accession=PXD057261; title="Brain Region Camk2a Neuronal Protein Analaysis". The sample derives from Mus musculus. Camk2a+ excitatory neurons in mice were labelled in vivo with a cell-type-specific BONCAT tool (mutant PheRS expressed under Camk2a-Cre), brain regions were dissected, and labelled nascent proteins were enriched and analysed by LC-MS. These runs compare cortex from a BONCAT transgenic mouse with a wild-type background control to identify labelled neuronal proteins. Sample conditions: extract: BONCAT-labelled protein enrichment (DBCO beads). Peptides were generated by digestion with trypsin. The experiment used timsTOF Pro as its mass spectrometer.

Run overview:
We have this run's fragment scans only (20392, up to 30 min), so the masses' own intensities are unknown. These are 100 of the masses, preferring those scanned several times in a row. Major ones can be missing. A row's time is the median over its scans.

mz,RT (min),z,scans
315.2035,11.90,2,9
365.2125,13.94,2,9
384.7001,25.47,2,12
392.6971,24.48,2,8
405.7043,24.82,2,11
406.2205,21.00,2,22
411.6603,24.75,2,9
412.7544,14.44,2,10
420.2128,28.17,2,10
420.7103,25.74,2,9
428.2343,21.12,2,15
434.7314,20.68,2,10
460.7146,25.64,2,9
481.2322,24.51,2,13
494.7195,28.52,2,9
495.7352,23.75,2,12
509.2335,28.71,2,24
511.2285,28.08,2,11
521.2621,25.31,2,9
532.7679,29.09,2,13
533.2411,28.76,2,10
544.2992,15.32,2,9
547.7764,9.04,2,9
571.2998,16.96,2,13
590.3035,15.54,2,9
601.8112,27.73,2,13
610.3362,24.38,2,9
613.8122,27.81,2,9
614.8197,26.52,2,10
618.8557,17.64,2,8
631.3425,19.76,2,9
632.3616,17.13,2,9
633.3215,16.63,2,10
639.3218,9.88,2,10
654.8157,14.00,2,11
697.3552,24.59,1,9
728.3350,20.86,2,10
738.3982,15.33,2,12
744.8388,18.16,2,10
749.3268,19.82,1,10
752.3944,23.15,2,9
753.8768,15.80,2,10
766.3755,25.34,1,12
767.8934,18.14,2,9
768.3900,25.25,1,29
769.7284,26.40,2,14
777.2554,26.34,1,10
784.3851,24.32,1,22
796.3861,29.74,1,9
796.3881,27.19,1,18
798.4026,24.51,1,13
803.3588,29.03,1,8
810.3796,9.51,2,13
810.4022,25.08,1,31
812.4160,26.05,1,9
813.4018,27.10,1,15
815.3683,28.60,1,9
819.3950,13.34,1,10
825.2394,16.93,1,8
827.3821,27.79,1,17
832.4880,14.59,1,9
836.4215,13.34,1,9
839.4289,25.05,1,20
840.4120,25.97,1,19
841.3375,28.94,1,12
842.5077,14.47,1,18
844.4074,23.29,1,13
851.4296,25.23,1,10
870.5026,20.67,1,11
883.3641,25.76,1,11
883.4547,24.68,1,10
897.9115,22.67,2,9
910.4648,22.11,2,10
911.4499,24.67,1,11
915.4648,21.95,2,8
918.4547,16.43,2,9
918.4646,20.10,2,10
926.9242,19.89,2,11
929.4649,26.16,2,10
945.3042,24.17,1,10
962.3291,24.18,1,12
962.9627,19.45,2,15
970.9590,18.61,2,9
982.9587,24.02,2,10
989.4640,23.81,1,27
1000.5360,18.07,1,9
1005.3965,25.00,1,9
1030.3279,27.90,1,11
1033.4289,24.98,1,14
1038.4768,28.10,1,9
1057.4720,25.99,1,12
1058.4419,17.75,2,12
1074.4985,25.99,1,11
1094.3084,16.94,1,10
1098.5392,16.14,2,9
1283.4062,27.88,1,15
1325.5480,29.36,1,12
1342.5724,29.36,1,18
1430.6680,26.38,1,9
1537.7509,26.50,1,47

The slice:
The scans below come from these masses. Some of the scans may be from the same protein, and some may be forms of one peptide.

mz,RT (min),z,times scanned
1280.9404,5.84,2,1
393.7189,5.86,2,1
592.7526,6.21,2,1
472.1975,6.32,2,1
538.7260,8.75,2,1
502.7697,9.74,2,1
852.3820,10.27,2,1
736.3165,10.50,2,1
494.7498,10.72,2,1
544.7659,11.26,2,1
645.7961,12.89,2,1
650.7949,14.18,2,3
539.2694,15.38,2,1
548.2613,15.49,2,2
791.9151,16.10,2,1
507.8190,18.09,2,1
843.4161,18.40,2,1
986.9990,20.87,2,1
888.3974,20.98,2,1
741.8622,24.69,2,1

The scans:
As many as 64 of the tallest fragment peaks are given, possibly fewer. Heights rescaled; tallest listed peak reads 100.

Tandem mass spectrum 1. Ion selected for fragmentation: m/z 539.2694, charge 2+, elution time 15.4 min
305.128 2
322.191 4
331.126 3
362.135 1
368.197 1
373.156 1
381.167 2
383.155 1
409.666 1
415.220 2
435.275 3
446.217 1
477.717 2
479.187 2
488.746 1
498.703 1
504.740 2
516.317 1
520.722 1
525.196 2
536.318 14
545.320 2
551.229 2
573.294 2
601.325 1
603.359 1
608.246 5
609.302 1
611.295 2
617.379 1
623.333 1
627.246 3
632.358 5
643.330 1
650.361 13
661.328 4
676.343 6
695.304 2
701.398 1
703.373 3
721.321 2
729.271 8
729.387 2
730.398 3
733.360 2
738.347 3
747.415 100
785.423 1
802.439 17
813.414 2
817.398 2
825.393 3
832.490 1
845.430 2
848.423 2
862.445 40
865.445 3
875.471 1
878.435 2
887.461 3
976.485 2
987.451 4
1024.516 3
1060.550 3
Peaks accounted for:
322.191,y2 +FR
435.275,y3 +L
536.318,y4 +T
650.361,y5 +N
747.415,y6 +P
862.445,y7 +D
976.485,y8 +N
488.746,y8^2
331.126,b3 +TND
632.358,y5-H2O
730.398,y6-NH3
525.196,b5-NH3
738.347,b7-H2O
Candidate sequences: {"TNDPNTLFR": "99%"}
From: RasGAP-activating-like protein 1 (Rasal1, Q9Z268)

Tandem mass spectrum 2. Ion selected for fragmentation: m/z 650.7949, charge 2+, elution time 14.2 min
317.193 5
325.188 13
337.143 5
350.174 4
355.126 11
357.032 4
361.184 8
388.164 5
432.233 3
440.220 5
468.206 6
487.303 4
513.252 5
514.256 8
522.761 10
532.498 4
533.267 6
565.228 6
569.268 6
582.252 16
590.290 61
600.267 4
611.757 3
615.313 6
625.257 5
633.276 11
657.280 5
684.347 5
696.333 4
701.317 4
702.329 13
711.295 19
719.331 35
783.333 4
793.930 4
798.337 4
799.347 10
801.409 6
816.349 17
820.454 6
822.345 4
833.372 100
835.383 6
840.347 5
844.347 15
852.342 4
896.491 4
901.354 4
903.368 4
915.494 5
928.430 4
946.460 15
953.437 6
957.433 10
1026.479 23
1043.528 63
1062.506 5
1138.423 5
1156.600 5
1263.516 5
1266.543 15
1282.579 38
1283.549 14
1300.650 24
Peaks accounted for:
317.193,y3 +AAR
533.267,y5 +TD
590.290,y6 +G
719.331,y7 +E
833.372,y8 +N
946.460,y9 +L
355.126,b3 +[Formyl]-DNP
468.206,b4 +L
582.252,b5 +N
711.295,b6 +E
701.317,y7-H2O
816.349,y8-NH3
1026.479,y10-NH3
513.252,y10-H2O^2
565.228,b5-NH3
852.342,b8-NH3
325.188,internal NPL
Candidate sequences: {"[Formyl]-DNPLNEGTDAAR": "85%"}
From: Synaptogyrin-1 (Syngr1, O55100)

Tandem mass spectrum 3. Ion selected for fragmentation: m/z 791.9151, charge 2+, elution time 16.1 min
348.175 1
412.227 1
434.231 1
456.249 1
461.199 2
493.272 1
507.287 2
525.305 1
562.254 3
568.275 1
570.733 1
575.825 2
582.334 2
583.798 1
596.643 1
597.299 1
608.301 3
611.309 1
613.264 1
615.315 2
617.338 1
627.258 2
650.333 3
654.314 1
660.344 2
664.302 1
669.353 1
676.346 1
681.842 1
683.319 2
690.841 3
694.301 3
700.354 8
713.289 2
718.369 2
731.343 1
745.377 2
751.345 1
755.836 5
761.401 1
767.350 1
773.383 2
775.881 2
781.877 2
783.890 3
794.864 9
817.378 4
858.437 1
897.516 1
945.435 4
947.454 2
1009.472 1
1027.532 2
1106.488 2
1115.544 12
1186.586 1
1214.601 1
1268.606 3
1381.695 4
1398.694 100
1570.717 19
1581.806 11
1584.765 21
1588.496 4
Peaks accounted for:
615.315,y5
817.378,y7 +SD
945.435,y8 +Q
1115.544,y10 +GL
1214.601,y11 +V
1398.694,y13 +PS
525.305,b6
690.841,y13-H2O^2
507.287,b6-H2O
Candidate sequences: {"ALPSVGLQSDQSPQR": "99%"}
From: Anion exchange protein 3 (Slc4a3, P16283)

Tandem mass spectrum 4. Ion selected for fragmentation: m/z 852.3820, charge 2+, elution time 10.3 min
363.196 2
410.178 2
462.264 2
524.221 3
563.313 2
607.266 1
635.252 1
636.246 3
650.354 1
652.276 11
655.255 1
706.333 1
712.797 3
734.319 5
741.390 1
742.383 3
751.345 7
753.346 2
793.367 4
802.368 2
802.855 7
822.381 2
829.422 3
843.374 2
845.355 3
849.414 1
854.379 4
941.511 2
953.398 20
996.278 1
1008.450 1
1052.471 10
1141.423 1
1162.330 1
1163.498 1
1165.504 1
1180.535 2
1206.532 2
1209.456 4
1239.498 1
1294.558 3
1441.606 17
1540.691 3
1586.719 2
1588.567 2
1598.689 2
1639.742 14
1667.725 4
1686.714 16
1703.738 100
Peaks accounted for:
363.196,y3 +TSR
462.264,y4 +V
563.313,y5 +T
793.367,y7 +DD
953.398,y8 +C[Carbamidomethyl]
1052.471,y9 +V
1180.535,y10 +Q
1294.558,y11 +N
1441.606,y12 +M[Oxidation]
410.178,b3 +VYM[Oxidation]
524.221,b4 +N
652.276,b5 +Q
751.345,b6 +V
1141.423,b9 +C[Carbamidomethyl]DD
1163.498,y10-NH3
712.797,y12-NH3^2
635.252,b5-NH3
734.319,b6-NH3
843.374,precursor-H2O^2
1703.738,precursor
Candidate sequences: {"VYM[Oxidation]NQVC[Carbamidomethyl]DDTVTSR": "90%"}
From: Armadillo repeat-containing X-linked protein 3 (Armcx3, Q8BHS6)

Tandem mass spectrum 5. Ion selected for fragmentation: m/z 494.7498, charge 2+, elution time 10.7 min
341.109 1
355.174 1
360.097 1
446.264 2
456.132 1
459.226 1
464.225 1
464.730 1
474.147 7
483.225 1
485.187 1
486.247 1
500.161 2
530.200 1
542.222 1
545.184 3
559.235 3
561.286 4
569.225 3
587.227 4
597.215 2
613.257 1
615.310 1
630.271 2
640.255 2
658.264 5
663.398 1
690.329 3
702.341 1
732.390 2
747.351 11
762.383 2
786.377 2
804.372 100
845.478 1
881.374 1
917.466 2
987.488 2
Peaks accounted for:
446.264,y4
561.286,y5 +D
690.329,y6 +E
747.351,y7 +G
804.372,y8 +G
917.466,y9 +L
459.226,y9^2
658.264,b7
640.255,b7-H2O
630.271,a7
Candidate sequences: {"ALGGEDDLAK": "99%"}
From: Myotubularin-related protein 12 (Mtmr12, Q80TA6)

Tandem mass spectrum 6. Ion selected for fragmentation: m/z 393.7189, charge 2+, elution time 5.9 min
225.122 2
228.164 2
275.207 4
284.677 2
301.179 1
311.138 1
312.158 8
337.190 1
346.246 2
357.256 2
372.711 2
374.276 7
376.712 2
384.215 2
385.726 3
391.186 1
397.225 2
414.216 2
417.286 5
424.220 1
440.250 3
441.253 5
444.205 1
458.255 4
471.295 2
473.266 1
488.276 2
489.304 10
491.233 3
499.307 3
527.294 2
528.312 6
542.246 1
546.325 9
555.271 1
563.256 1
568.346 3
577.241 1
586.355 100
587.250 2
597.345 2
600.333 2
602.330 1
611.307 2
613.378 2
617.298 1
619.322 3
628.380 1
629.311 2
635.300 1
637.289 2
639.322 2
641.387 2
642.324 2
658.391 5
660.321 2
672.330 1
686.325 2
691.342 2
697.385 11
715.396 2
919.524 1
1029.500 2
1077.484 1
Peaks accounted for:
275.207,y2 +KK
374.276,y3 +V
489.304,y4 +D
586.355,y5 +P
715.396,y6 +E
471.295,y4-H2O
568.346,y5-H2O
284.677,y5-H2O^2
697.385,y6-H2O
312.158,b6-NH3^2
440.250,internal PDVK
Candidate sequences: {"AEPDVKK": "98%"}
From: NADH dehydrogenase [ubiquinone] 1 alpha subcomplex subunit 5 (Ndufa5, Q9CPP6)

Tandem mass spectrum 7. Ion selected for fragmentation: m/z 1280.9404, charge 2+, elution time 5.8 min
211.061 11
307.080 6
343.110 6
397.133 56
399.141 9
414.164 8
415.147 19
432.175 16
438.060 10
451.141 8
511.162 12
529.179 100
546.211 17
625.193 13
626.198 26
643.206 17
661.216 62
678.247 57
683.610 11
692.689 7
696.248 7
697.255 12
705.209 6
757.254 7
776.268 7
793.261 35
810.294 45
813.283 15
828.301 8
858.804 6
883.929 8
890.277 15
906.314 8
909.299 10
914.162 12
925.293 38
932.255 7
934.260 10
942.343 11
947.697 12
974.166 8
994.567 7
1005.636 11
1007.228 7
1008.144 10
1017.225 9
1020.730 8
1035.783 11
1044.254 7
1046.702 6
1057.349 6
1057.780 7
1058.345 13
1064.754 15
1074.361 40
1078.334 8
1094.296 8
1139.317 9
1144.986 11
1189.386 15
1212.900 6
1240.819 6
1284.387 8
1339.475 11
Peaks accounted for: none made
Candidate sequences: unidentified

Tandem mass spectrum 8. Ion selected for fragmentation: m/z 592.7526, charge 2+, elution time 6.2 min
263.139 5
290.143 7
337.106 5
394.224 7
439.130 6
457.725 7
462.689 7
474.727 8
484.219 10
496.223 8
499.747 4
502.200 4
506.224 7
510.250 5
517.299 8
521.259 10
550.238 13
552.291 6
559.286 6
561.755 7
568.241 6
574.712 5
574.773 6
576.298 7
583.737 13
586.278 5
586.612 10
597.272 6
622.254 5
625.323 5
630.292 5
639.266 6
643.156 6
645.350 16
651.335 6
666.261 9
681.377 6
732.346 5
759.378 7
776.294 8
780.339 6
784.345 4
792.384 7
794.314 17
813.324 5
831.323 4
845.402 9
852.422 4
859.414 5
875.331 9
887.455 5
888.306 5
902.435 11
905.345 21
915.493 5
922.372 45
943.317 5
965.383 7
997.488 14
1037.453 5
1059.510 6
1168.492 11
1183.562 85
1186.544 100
Peaks accounted for:
550.238,y4
794.314,y6 +ED
922.372,y7 +Q
263.139,b2 +YV
776.294,y6-H2O
905.345,y7-NH3
583.737,precursor-H2O^2
Candidate sequences: {"YVQEDSC[Carbamidomethyl]QR": "90%"}
From: Myotubularin-related protein 12 (Mtmr12, Q80TA6)

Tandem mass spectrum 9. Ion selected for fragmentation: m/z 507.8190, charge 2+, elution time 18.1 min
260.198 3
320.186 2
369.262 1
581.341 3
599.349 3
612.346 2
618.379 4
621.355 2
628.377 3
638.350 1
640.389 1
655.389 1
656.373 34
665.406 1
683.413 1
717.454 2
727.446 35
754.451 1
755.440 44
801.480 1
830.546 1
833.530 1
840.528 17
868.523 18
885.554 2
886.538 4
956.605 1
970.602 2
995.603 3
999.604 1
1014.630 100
Peaks accounted for:
260.198,y2 +LK
618.379,y6
717.454,y7 +V
830.546,y8 +L
599.349,b5
656.373,b6 +G
755.440,b7 +V
868.523,b8 +L
581.341,b5-H2O
638.350,b6-H2O
369.262,a3
628.377,a6
727.446,a7
840.528,a8
1014.630,precursor
Candidate sequences: {"[Formyl]-RLVTTGVLK": "85%"}
From: Histone H1.0 (H1-0, P10922)

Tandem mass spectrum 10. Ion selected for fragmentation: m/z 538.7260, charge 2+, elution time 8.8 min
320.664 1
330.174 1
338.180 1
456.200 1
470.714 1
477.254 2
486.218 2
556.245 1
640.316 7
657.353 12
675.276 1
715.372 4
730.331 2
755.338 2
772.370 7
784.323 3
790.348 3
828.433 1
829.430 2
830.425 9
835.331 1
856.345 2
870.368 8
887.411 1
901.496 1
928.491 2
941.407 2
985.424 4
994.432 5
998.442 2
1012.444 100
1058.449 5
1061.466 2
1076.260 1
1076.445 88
Peaks accounted for:
338.180,y2 +YR
657.353,y4 +YR
772.370,y5 +D
887.411,y6 +D
477.254,y3-NH3
640.316,y4-NH3
320.664,y4-NH3^2
755.338,y5-NH3
870.368,y6-NH3
675.276,b5-CH4SO
1076.445,precursor
Candidate sequences: {"[Acetyl]-M[Oxidation]DDYRYR": "90%"}
From: Synaptic vesicle glycoprotein 2B (Sv2b, Q8BG39)

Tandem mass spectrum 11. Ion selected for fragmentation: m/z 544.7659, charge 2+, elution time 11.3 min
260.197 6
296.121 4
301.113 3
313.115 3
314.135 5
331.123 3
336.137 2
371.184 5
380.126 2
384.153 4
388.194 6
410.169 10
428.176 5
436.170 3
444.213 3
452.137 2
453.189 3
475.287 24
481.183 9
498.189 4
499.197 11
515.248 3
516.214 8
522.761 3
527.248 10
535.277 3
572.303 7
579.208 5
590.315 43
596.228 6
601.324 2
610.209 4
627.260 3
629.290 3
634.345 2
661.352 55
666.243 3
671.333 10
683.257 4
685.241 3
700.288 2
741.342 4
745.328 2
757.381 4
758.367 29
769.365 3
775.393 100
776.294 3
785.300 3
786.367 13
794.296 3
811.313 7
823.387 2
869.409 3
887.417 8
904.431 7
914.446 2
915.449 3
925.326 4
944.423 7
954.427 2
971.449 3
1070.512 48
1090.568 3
Peaks accounted for:
260.197,y2 +IK
475.287,y4 +SQ
590.315,y5 +D
661.352,y6 +A
775.393,y7 +N
904.431,y8 +E
314.135,b3 +[Formyl]-VGE
428.176,b4 +N
572.303,y5-H2O
757.381,y7-H2O
758.367,y7-NH3
887.417,y8-NH3
444.213,y8-NH3^2
944.423,y9-NH3
296.121,b3-H2O
410.169,b4-H2O
596.228,b6-H2O
683.257,b7-H2O
811.313,b8-H2O
301.113,internal GEN
313.115,internal DSQ-H2O
331.123,internal DSQ
Candidate sequences: {"[Formyl]-VGENADSQIK": "85%"}
From: Histone H1.0 (H1-0, P10922)

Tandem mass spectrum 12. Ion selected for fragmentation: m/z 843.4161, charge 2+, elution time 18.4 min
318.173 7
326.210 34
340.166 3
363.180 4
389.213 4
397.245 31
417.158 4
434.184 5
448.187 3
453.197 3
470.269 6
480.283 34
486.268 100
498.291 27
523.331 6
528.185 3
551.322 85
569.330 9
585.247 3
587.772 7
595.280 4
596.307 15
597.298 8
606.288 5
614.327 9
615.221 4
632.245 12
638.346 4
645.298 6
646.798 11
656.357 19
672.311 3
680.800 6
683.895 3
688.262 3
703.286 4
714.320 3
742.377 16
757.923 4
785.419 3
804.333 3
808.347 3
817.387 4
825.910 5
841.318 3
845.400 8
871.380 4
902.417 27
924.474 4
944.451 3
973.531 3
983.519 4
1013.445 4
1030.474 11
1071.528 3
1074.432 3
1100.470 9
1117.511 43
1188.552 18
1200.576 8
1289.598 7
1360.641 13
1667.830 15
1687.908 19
Peaks accounted for:
318.173,y3 +GNK
389.213,y4 +A
486.268,y5 +P
614.327,y6 +Q
742.377,y7 +Q
902.417,y8 +C[Carbamidomethyl]
1030.474,y9 +Q
1117.511,y10 +S
1188.552,y11 +A
1289.598,y12 +T
645.298,y12^2
1360.641,y13 +A
326.210,b3 +[Formyl]-ALL
397.245,b4 +A
498.291,b5 +T
569.330,b6 +A
656.357,b7 +S
944.451,b9 +QC[Carbamidomethyl]
1200.576,b11 +QQ
597.298,y6-NH3
1013.445,y9-NH3
1100.470,y10-NH3
672.311,y13-NH3^2
480.283,b5-H2O
551.322,b6-H2O
638.346,b7-H2O
417.158,internal QC[Carbamidomethyl]Q
Candidate sequences: {"[Formyl]-ALLATASQC[Carbamidomethyl]QQPAGNK": "90%"}
From: Adenylyl cyclase-associated protein 1 (Cap1, P40124)

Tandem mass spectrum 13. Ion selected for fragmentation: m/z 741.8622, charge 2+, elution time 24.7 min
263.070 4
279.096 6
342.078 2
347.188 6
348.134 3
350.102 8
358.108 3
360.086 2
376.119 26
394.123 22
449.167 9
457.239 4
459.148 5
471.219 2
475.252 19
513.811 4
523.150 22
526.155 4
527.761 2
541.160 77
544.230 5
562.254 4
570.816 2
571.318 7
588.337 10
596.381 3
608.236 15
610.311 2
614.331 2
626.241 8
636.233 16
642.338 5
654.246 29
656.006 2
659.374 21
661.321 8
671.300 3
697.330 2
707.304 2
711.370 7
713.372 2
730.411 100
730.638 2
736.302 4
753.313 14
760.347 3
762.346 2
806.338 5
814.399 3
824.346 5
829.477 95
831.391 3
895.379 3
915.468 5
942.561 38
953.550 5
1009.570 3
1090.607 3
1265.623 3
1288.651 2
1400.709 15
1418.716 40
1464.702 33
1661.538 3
Peaks accounted for:
347.188,y3 +AEK
475.252,y4 +Q
588.337,y5 +I
659.374,y6 +A
730.411,y7 +A
829.477,y8 +V
942.561,y9 +I
279.096,b2 +[Formyl]-YS
394.123,b3 +D
541.160,b4 +M[Oxidation]
654.246,b5 +I
753.313,b6 +V
824.346,b7 +A
895.379,b8 +A
457.239,y4-H2O
571.318,y5-NH3
642.338,y6-NH3
713.372,y7-NH3
376.119,b3-H2O
523.150,b4-H2O
636.233,b5-H2O
760.347,b7-CH4SO
806.338,b7-H2O
831.391,b8-CH4SO
263.070,internal DM[Oxidation]
350.102,internal SDM[Oxidation]
Candidate sequences: {"[Formyl]-YSDM[Oxidation]IVAAIQAEK": "85%"}
From: Histone H1.0 (H1-0, P10922)

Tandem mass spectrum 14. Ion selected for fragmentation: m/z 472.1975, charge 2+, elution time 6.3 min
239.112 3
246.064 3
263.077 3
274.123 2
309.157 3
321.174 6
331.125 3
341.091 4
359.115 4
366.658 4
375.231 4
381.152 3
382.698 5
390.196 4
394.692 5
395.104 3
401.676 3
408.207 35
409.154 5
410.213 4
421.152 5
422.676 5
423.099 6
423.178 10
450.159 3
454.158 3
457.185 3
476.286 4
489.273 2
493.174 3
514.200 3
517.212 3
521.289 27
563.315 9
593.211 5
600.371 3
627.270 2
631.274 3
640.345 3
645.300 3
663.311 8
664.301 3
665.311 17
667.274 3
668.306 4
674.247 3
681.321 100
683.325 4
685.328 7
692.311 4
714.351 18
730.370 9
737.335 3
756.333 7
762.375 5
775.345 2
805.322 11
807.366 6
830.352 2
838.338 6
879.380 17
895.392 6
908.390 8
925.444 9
Peaks accounted for:
321.174,y3 +SSK
408.207,y4 +S
521.289,y5 +L
681.321,y6 +C[Carbamidomethyl]
423.099,b3 +DM[Oxidation]C[Carbamidomethyl]
390.196,y4-H2O
663.311,y6-H2O
664.301,y6-NH3
395.104,a3
274.123,internal C[Carbamidomethyl]L
421.152,internal M[Oxidation]C[Carbamidomethyl]L
Candidate sequences: {"DM[Oxidation]C[Carbamidomethyl]LSSSK": "99%"}
From: Synaptic vesicle glycoprotein 2B (Sv2b, Q8BG39)

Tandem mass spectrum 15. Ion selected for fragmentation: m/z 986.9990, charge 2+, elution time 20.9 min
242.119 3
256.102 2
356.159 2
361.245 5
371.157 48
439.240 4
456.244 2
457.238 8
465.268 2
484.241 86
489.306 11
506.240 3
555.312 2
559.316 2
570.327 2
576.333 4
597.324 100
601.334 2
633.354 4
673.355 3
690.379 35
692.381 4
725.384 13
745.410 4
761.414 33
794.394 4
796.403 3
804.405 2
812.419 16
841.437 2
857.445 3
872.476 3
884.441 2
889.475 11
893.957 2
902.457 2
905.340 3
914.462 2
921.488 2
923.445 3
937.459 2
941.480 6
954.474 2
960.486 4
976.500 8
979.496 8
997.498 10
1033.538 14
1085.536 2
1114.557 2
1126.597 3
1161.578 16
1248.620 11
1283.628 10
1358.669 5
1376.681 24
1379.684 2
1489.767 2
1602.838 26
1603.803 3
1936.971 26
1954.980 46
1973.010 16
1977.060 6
Peaks accounted for:
361.245,y3 +TLK
489.306,y4 +Q
576.333,y5 +S
633.354,y6 +G
690.379,y7 +G
761.414,y8 +A
889.475,y9 +Q
976.500,y10 +S
1033.538,y11 +G
1161.578,y12 +Q
1248.620,y13 +S
1376.681,y14 +Q
1489.767,y15 +L
1602.838,y16 +L
371.157,b4
484.241,b5 +L
597.324,b6 +L
725.384,b7 +Q
812.419,b8 +S
997.498,b10 +QG
1283.628,b13 +SQA
559.316,y5-NH3
673.355,y7-NH3
1358.669,y14-H2O
857.445,y17-H2O^2
794.394,b8-H2O
923.445,b9-NH3
979.496,b10-H2O
456.244,a5
457.238,internal LQSQ
Candidate sequences: {"[Formyl]-AAAELLQSQGSQAGGSQTLK": "90%"}
From: Septin-6 (Septin6, Q9R1T4)

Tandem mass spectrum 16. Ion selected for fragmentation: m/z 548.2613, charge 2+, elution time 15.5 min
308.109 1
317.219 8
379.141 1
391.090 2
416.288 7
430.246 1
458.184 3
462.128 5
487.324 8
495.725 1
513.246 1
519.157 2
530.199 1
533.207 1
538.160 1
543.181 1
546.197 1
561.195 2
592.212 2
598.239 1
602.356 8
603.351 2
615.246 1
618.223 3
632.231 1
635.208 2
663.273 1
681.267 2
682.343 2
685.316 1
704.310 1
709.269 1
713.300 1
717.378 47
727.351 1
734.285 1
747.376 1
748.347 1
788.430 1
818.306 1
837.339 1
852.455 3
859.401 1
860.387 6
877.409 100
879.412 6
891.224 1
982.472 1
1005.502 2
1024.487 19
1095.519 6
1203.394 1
Peaks accounted for:
317.219,y3 +GLK
416.288,y4 +V
487.324,y5 +A
602.356,y6 +D
717.378,y7 +D
877.409,y8 +C[Carbamidomethyl]
1024.487,y9 +F
379.141,b3 +AFC[Carbamidomethyl]
859.401,y8-H2O
860.387,y8-NH3
1095.519,precursor
308.109,internal FC[Carbamidomethyl]
391.090,internal C[Carbamidomethyl]DD
462.128,internal C[Carbamidomethyl]DDA
538.160,internal FC[Carbamidomethyl]DD
Candidate sequences: {"AFC[Carbamidomethyl]DDAVGLK": "99%"}
From: Rap1 GTPase-activating protein 2 (Rap1gap2, Q5SVL6)

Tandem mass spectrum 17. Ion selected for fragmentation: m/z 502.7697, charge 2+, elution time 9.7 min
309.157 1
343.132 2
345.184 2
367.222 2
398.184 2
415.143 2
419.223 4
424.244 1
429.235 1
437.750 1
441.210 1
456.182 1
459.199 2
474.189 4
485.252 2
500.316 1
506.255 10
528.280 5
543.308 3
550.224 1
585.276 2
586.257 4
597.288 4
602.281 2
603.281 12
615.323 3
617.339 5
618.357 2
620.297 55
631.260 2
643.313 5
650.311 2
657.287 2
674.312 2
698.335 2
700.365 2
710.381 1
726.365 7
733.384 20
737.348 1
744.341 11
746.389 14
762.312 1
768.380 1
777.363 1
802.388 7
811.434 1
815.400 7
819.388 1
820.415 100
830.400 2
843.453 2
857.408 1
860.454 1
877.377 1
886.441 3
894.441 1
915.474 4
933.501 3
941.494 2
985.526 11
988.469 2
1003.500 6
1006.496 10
Peaks accounted for:
419.223,y4
506.255,y5 +S
620.297,y6 +N
733.384,y7 +I
820.415,y8 +S
933.501,y9 +L
602.281,y6-H2O
Candidate sequences: {"ALSINSGNTK": "99%"}
From: Electroneutral sodium bicarbonate exchanger 1 (Slc4a8, Q8JZR6)

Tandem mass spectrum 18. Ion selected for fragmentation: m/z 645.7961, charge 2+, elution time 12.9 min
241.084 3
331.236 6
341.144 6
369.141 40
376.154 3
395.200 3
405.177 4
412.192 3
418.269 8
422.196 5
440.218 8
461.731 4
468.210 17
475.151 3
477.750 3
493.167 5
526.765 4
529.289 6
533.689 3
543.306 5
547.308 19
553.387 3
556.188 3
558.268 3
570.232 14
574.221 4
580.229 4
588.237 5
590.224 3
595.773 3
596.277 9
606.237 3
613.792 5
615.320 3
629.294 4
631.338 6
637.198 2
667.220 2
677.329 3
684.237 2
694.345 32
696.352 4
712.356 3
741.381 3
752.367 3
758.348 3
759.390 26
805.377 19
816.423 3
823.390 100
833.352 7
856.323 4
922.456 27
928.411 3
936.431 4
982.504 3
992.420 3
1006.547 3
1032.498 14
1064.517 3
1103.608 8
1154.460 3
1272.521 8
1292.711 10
Peaks accounted for:
331.236,y3 +LAK
418.269,y4 +S
547.308,y5 +E
694.345,y6 +M[Oxidation]
823.390,y7 +E
412.192,y7^2
922.456,y8 +V
461.731,y8^2
241.084,b2 +[Gln->pyro-Glu]-QE
369.141,b3 +Q
468.210,b4 +V
677.329,y6-NH3
759.390,y7-CH4SO
805.377,y7-H2O
1032.498,y9-H2O
580.229,b5-NH3
341.144,a3
440.218,a4
376.154,internal VEM[Oxidation]
Candidate sequences: {"[Gln->pyro-Glu]-QEQVEM[Oxidation]ESLAK": "99%"}
From: MICOS complex subunit Mic60 (Immt, Q8CAQ8)

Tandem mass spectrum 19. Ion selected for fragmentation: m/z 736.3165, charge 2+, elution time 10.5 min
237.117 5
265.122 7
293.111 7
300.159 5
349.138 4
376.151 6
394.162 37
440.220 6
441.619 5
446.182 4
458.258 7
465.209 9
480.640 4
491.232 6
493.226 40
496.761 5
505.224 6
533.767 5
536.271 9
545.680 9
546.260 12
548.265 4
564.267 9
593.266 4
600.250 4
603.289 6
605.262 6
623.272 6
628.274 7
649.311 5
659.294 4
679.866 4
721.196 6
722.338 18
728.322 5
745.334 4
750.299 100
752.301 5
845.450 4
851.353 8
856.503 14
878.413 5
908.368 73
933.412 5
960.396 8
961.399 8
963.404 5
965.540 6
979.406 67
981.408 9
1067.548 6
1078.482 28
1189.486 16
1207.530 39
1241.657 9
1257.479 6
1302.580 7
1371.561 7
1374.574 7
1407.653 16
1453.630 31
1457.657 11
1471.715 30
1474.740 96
Peaks accounted for:
750.299,y6
851.353,y7 +T
908.368,y8 +G
1078.482,y10 +VA
1207.530,y11 +E
265.122,b2 +TY
394.162,b3 +E
493.226,b4 +V
564.267,b5 +A
722.338,b7 +GT
979.406,b9 +PC[Carbamidomethyl]
446.182,y8-NH3^2
1189.486,y11-H2O
376.151,b3-H2O
546.260,b5-H2O
603.289,b6-H2O
961.399,b9-H2O
536.271,a5
300.159,internal EVA
Candidate sequences: {"TYEVAGTPC[Carbamidomethyl]C[Carbamidomethyl]SAR": "99%"}
From: Inward rectifier potassium channel 4 (Kcnj4, P52189)

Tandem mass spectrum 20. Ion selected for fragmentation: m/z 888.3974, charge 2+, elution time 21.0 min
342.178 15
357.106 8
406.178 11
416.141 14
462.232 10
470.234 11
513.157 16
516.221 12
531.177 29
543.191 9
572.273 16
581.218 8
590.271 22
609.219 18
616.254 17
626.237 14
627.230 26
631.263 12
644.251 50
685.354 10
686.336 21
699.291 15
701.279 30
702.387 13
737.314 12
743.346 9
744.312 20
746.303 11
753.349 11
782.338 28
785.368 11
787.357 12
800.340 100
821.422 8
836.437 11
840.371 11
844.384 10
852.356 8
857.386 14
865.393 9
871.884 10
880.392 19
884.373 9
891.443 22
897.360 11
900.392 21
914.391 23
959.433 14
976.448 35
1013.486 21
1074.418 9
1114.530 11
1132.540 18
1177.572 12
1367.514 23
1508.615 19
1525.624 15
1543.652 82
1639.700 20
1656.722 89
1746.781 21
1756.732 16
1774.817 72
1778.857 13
Peaks accounted for:
702.387,y6
976.448,y8 +NC[Carbamidomethyl]
1132.540,y10 +GV
416.141,b4
531.177,b5 +D
644.251,b6 +L
701.279,b7 +G
800.340,b8 +V
914.391,b9 +N
1074.418,b10 +C[Carbamidomethyl]
1543.652,b14
1656.722,b15 +L
572.273,y5-NH3
685.354,y6-NH3
844.384,y7-H2O
959.433,y8-NH3
1114.530,y10-H2O
513.157,b5-H2O
626.237,b6-H2O
627.230,b6-NH3
782.338,b8-H2O
897.360,b9-NH3
1525.624,b14-H2O
1639.700,b15-NH3
616.254,a6
342.178,internal NNL
470.234,internal LQNN
516.221,internal NC[Carbamidomethyl]LQ
Candidate sequences: {"GDQDDLGVNC[Carbamidomethyl]LQNNLT": "99%"}
From: Chondroitin sulfate proteoglycan 5 (Cspg5, Q71M36)

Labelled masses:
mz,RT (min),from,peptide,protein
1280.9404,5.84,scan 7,no label,-
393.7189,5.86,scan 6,AEPDVKK,Ndufa5
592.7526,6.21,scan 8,YVQEDSC[Carbamidomethyl]QR,Mtmr12
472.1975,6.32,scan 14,DM[Oxidation]C[Carbamidomethyl]LSSSK,Sv2b
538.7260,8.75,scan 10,[Acetyl]-M[Oxidation]DDYRYR,Sv2b
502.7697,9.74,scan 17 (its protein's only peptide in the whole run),ALSINSGNTK,Slc4a8 (rests on one peptide)
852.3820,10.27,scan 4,VYM[Oxidation]NQVC[Carbamidomethyl]DDTVTSR,Armcx3
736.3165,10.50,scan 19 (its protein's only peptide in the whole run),TYEVAGTPC[Carbamidomethyl]C[Carbamidomethyl]SAR,Kcnj4 (rests on one peptide)
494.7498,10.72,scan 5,ALGGEDDLAK,Mtmr12
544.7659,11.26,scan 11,[Formyl]-VGENADSQIK,H1-0
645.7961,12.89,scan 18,[Gln->pyro-Glu]-QEQVEM[Oxidation]ESLAK,Immt
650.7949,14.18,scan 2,[Formyl]-DNPLNEGTDAAR,Syngr1
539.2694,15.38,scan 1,TNDPNTLFR,Rasal1
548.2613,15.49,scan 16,AFC[Carbamidomethyl]DDAVGLK,Rap1gap2
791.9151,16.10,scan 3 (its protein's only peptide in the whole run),ALPSVGLQSDQSPQR,Slc4a3 (rests on one peptide)
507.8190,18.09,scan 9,[Formyl]-RLVTTGVLK,H1-0
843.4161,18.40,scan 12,[Formyl]-ALLATASQC[Carbamidomethyl]QQPAGNK,Cap1
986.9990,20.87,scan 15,[Formyl]-AAAELLQSQGSQAGGSQTLK,Septin6
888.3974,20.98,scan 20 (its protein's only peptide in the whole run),GDQDDLGVNC[Carbamidomethyl]LQNNLT,Cspg5 (rests on one peptide)
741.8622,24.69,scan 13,[Formyl]-YSDM[Oxidation]IVAAIQAEK,H1-0

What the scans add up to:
- Scans 5 and 8: 2 peptides of Myotubularin-related protein 12 (Mtmr12, Q80TA6). These scans cover residues 61-69 and 727-736 of its 747 residues.
- Scans 9, 11 and 13: 3 peptides of Histone H1.0 (H1-0, P10922). These scans cover residues 28-40, 60-69 and 74-82 of its 194 residues.
- Scans 10 and 14: 2 peptides of Synaptic vesicle glycoprotein 2B (Sv2b, Q8BG39). These scans cover residues 1-7 and 139-146 of its 683 residues.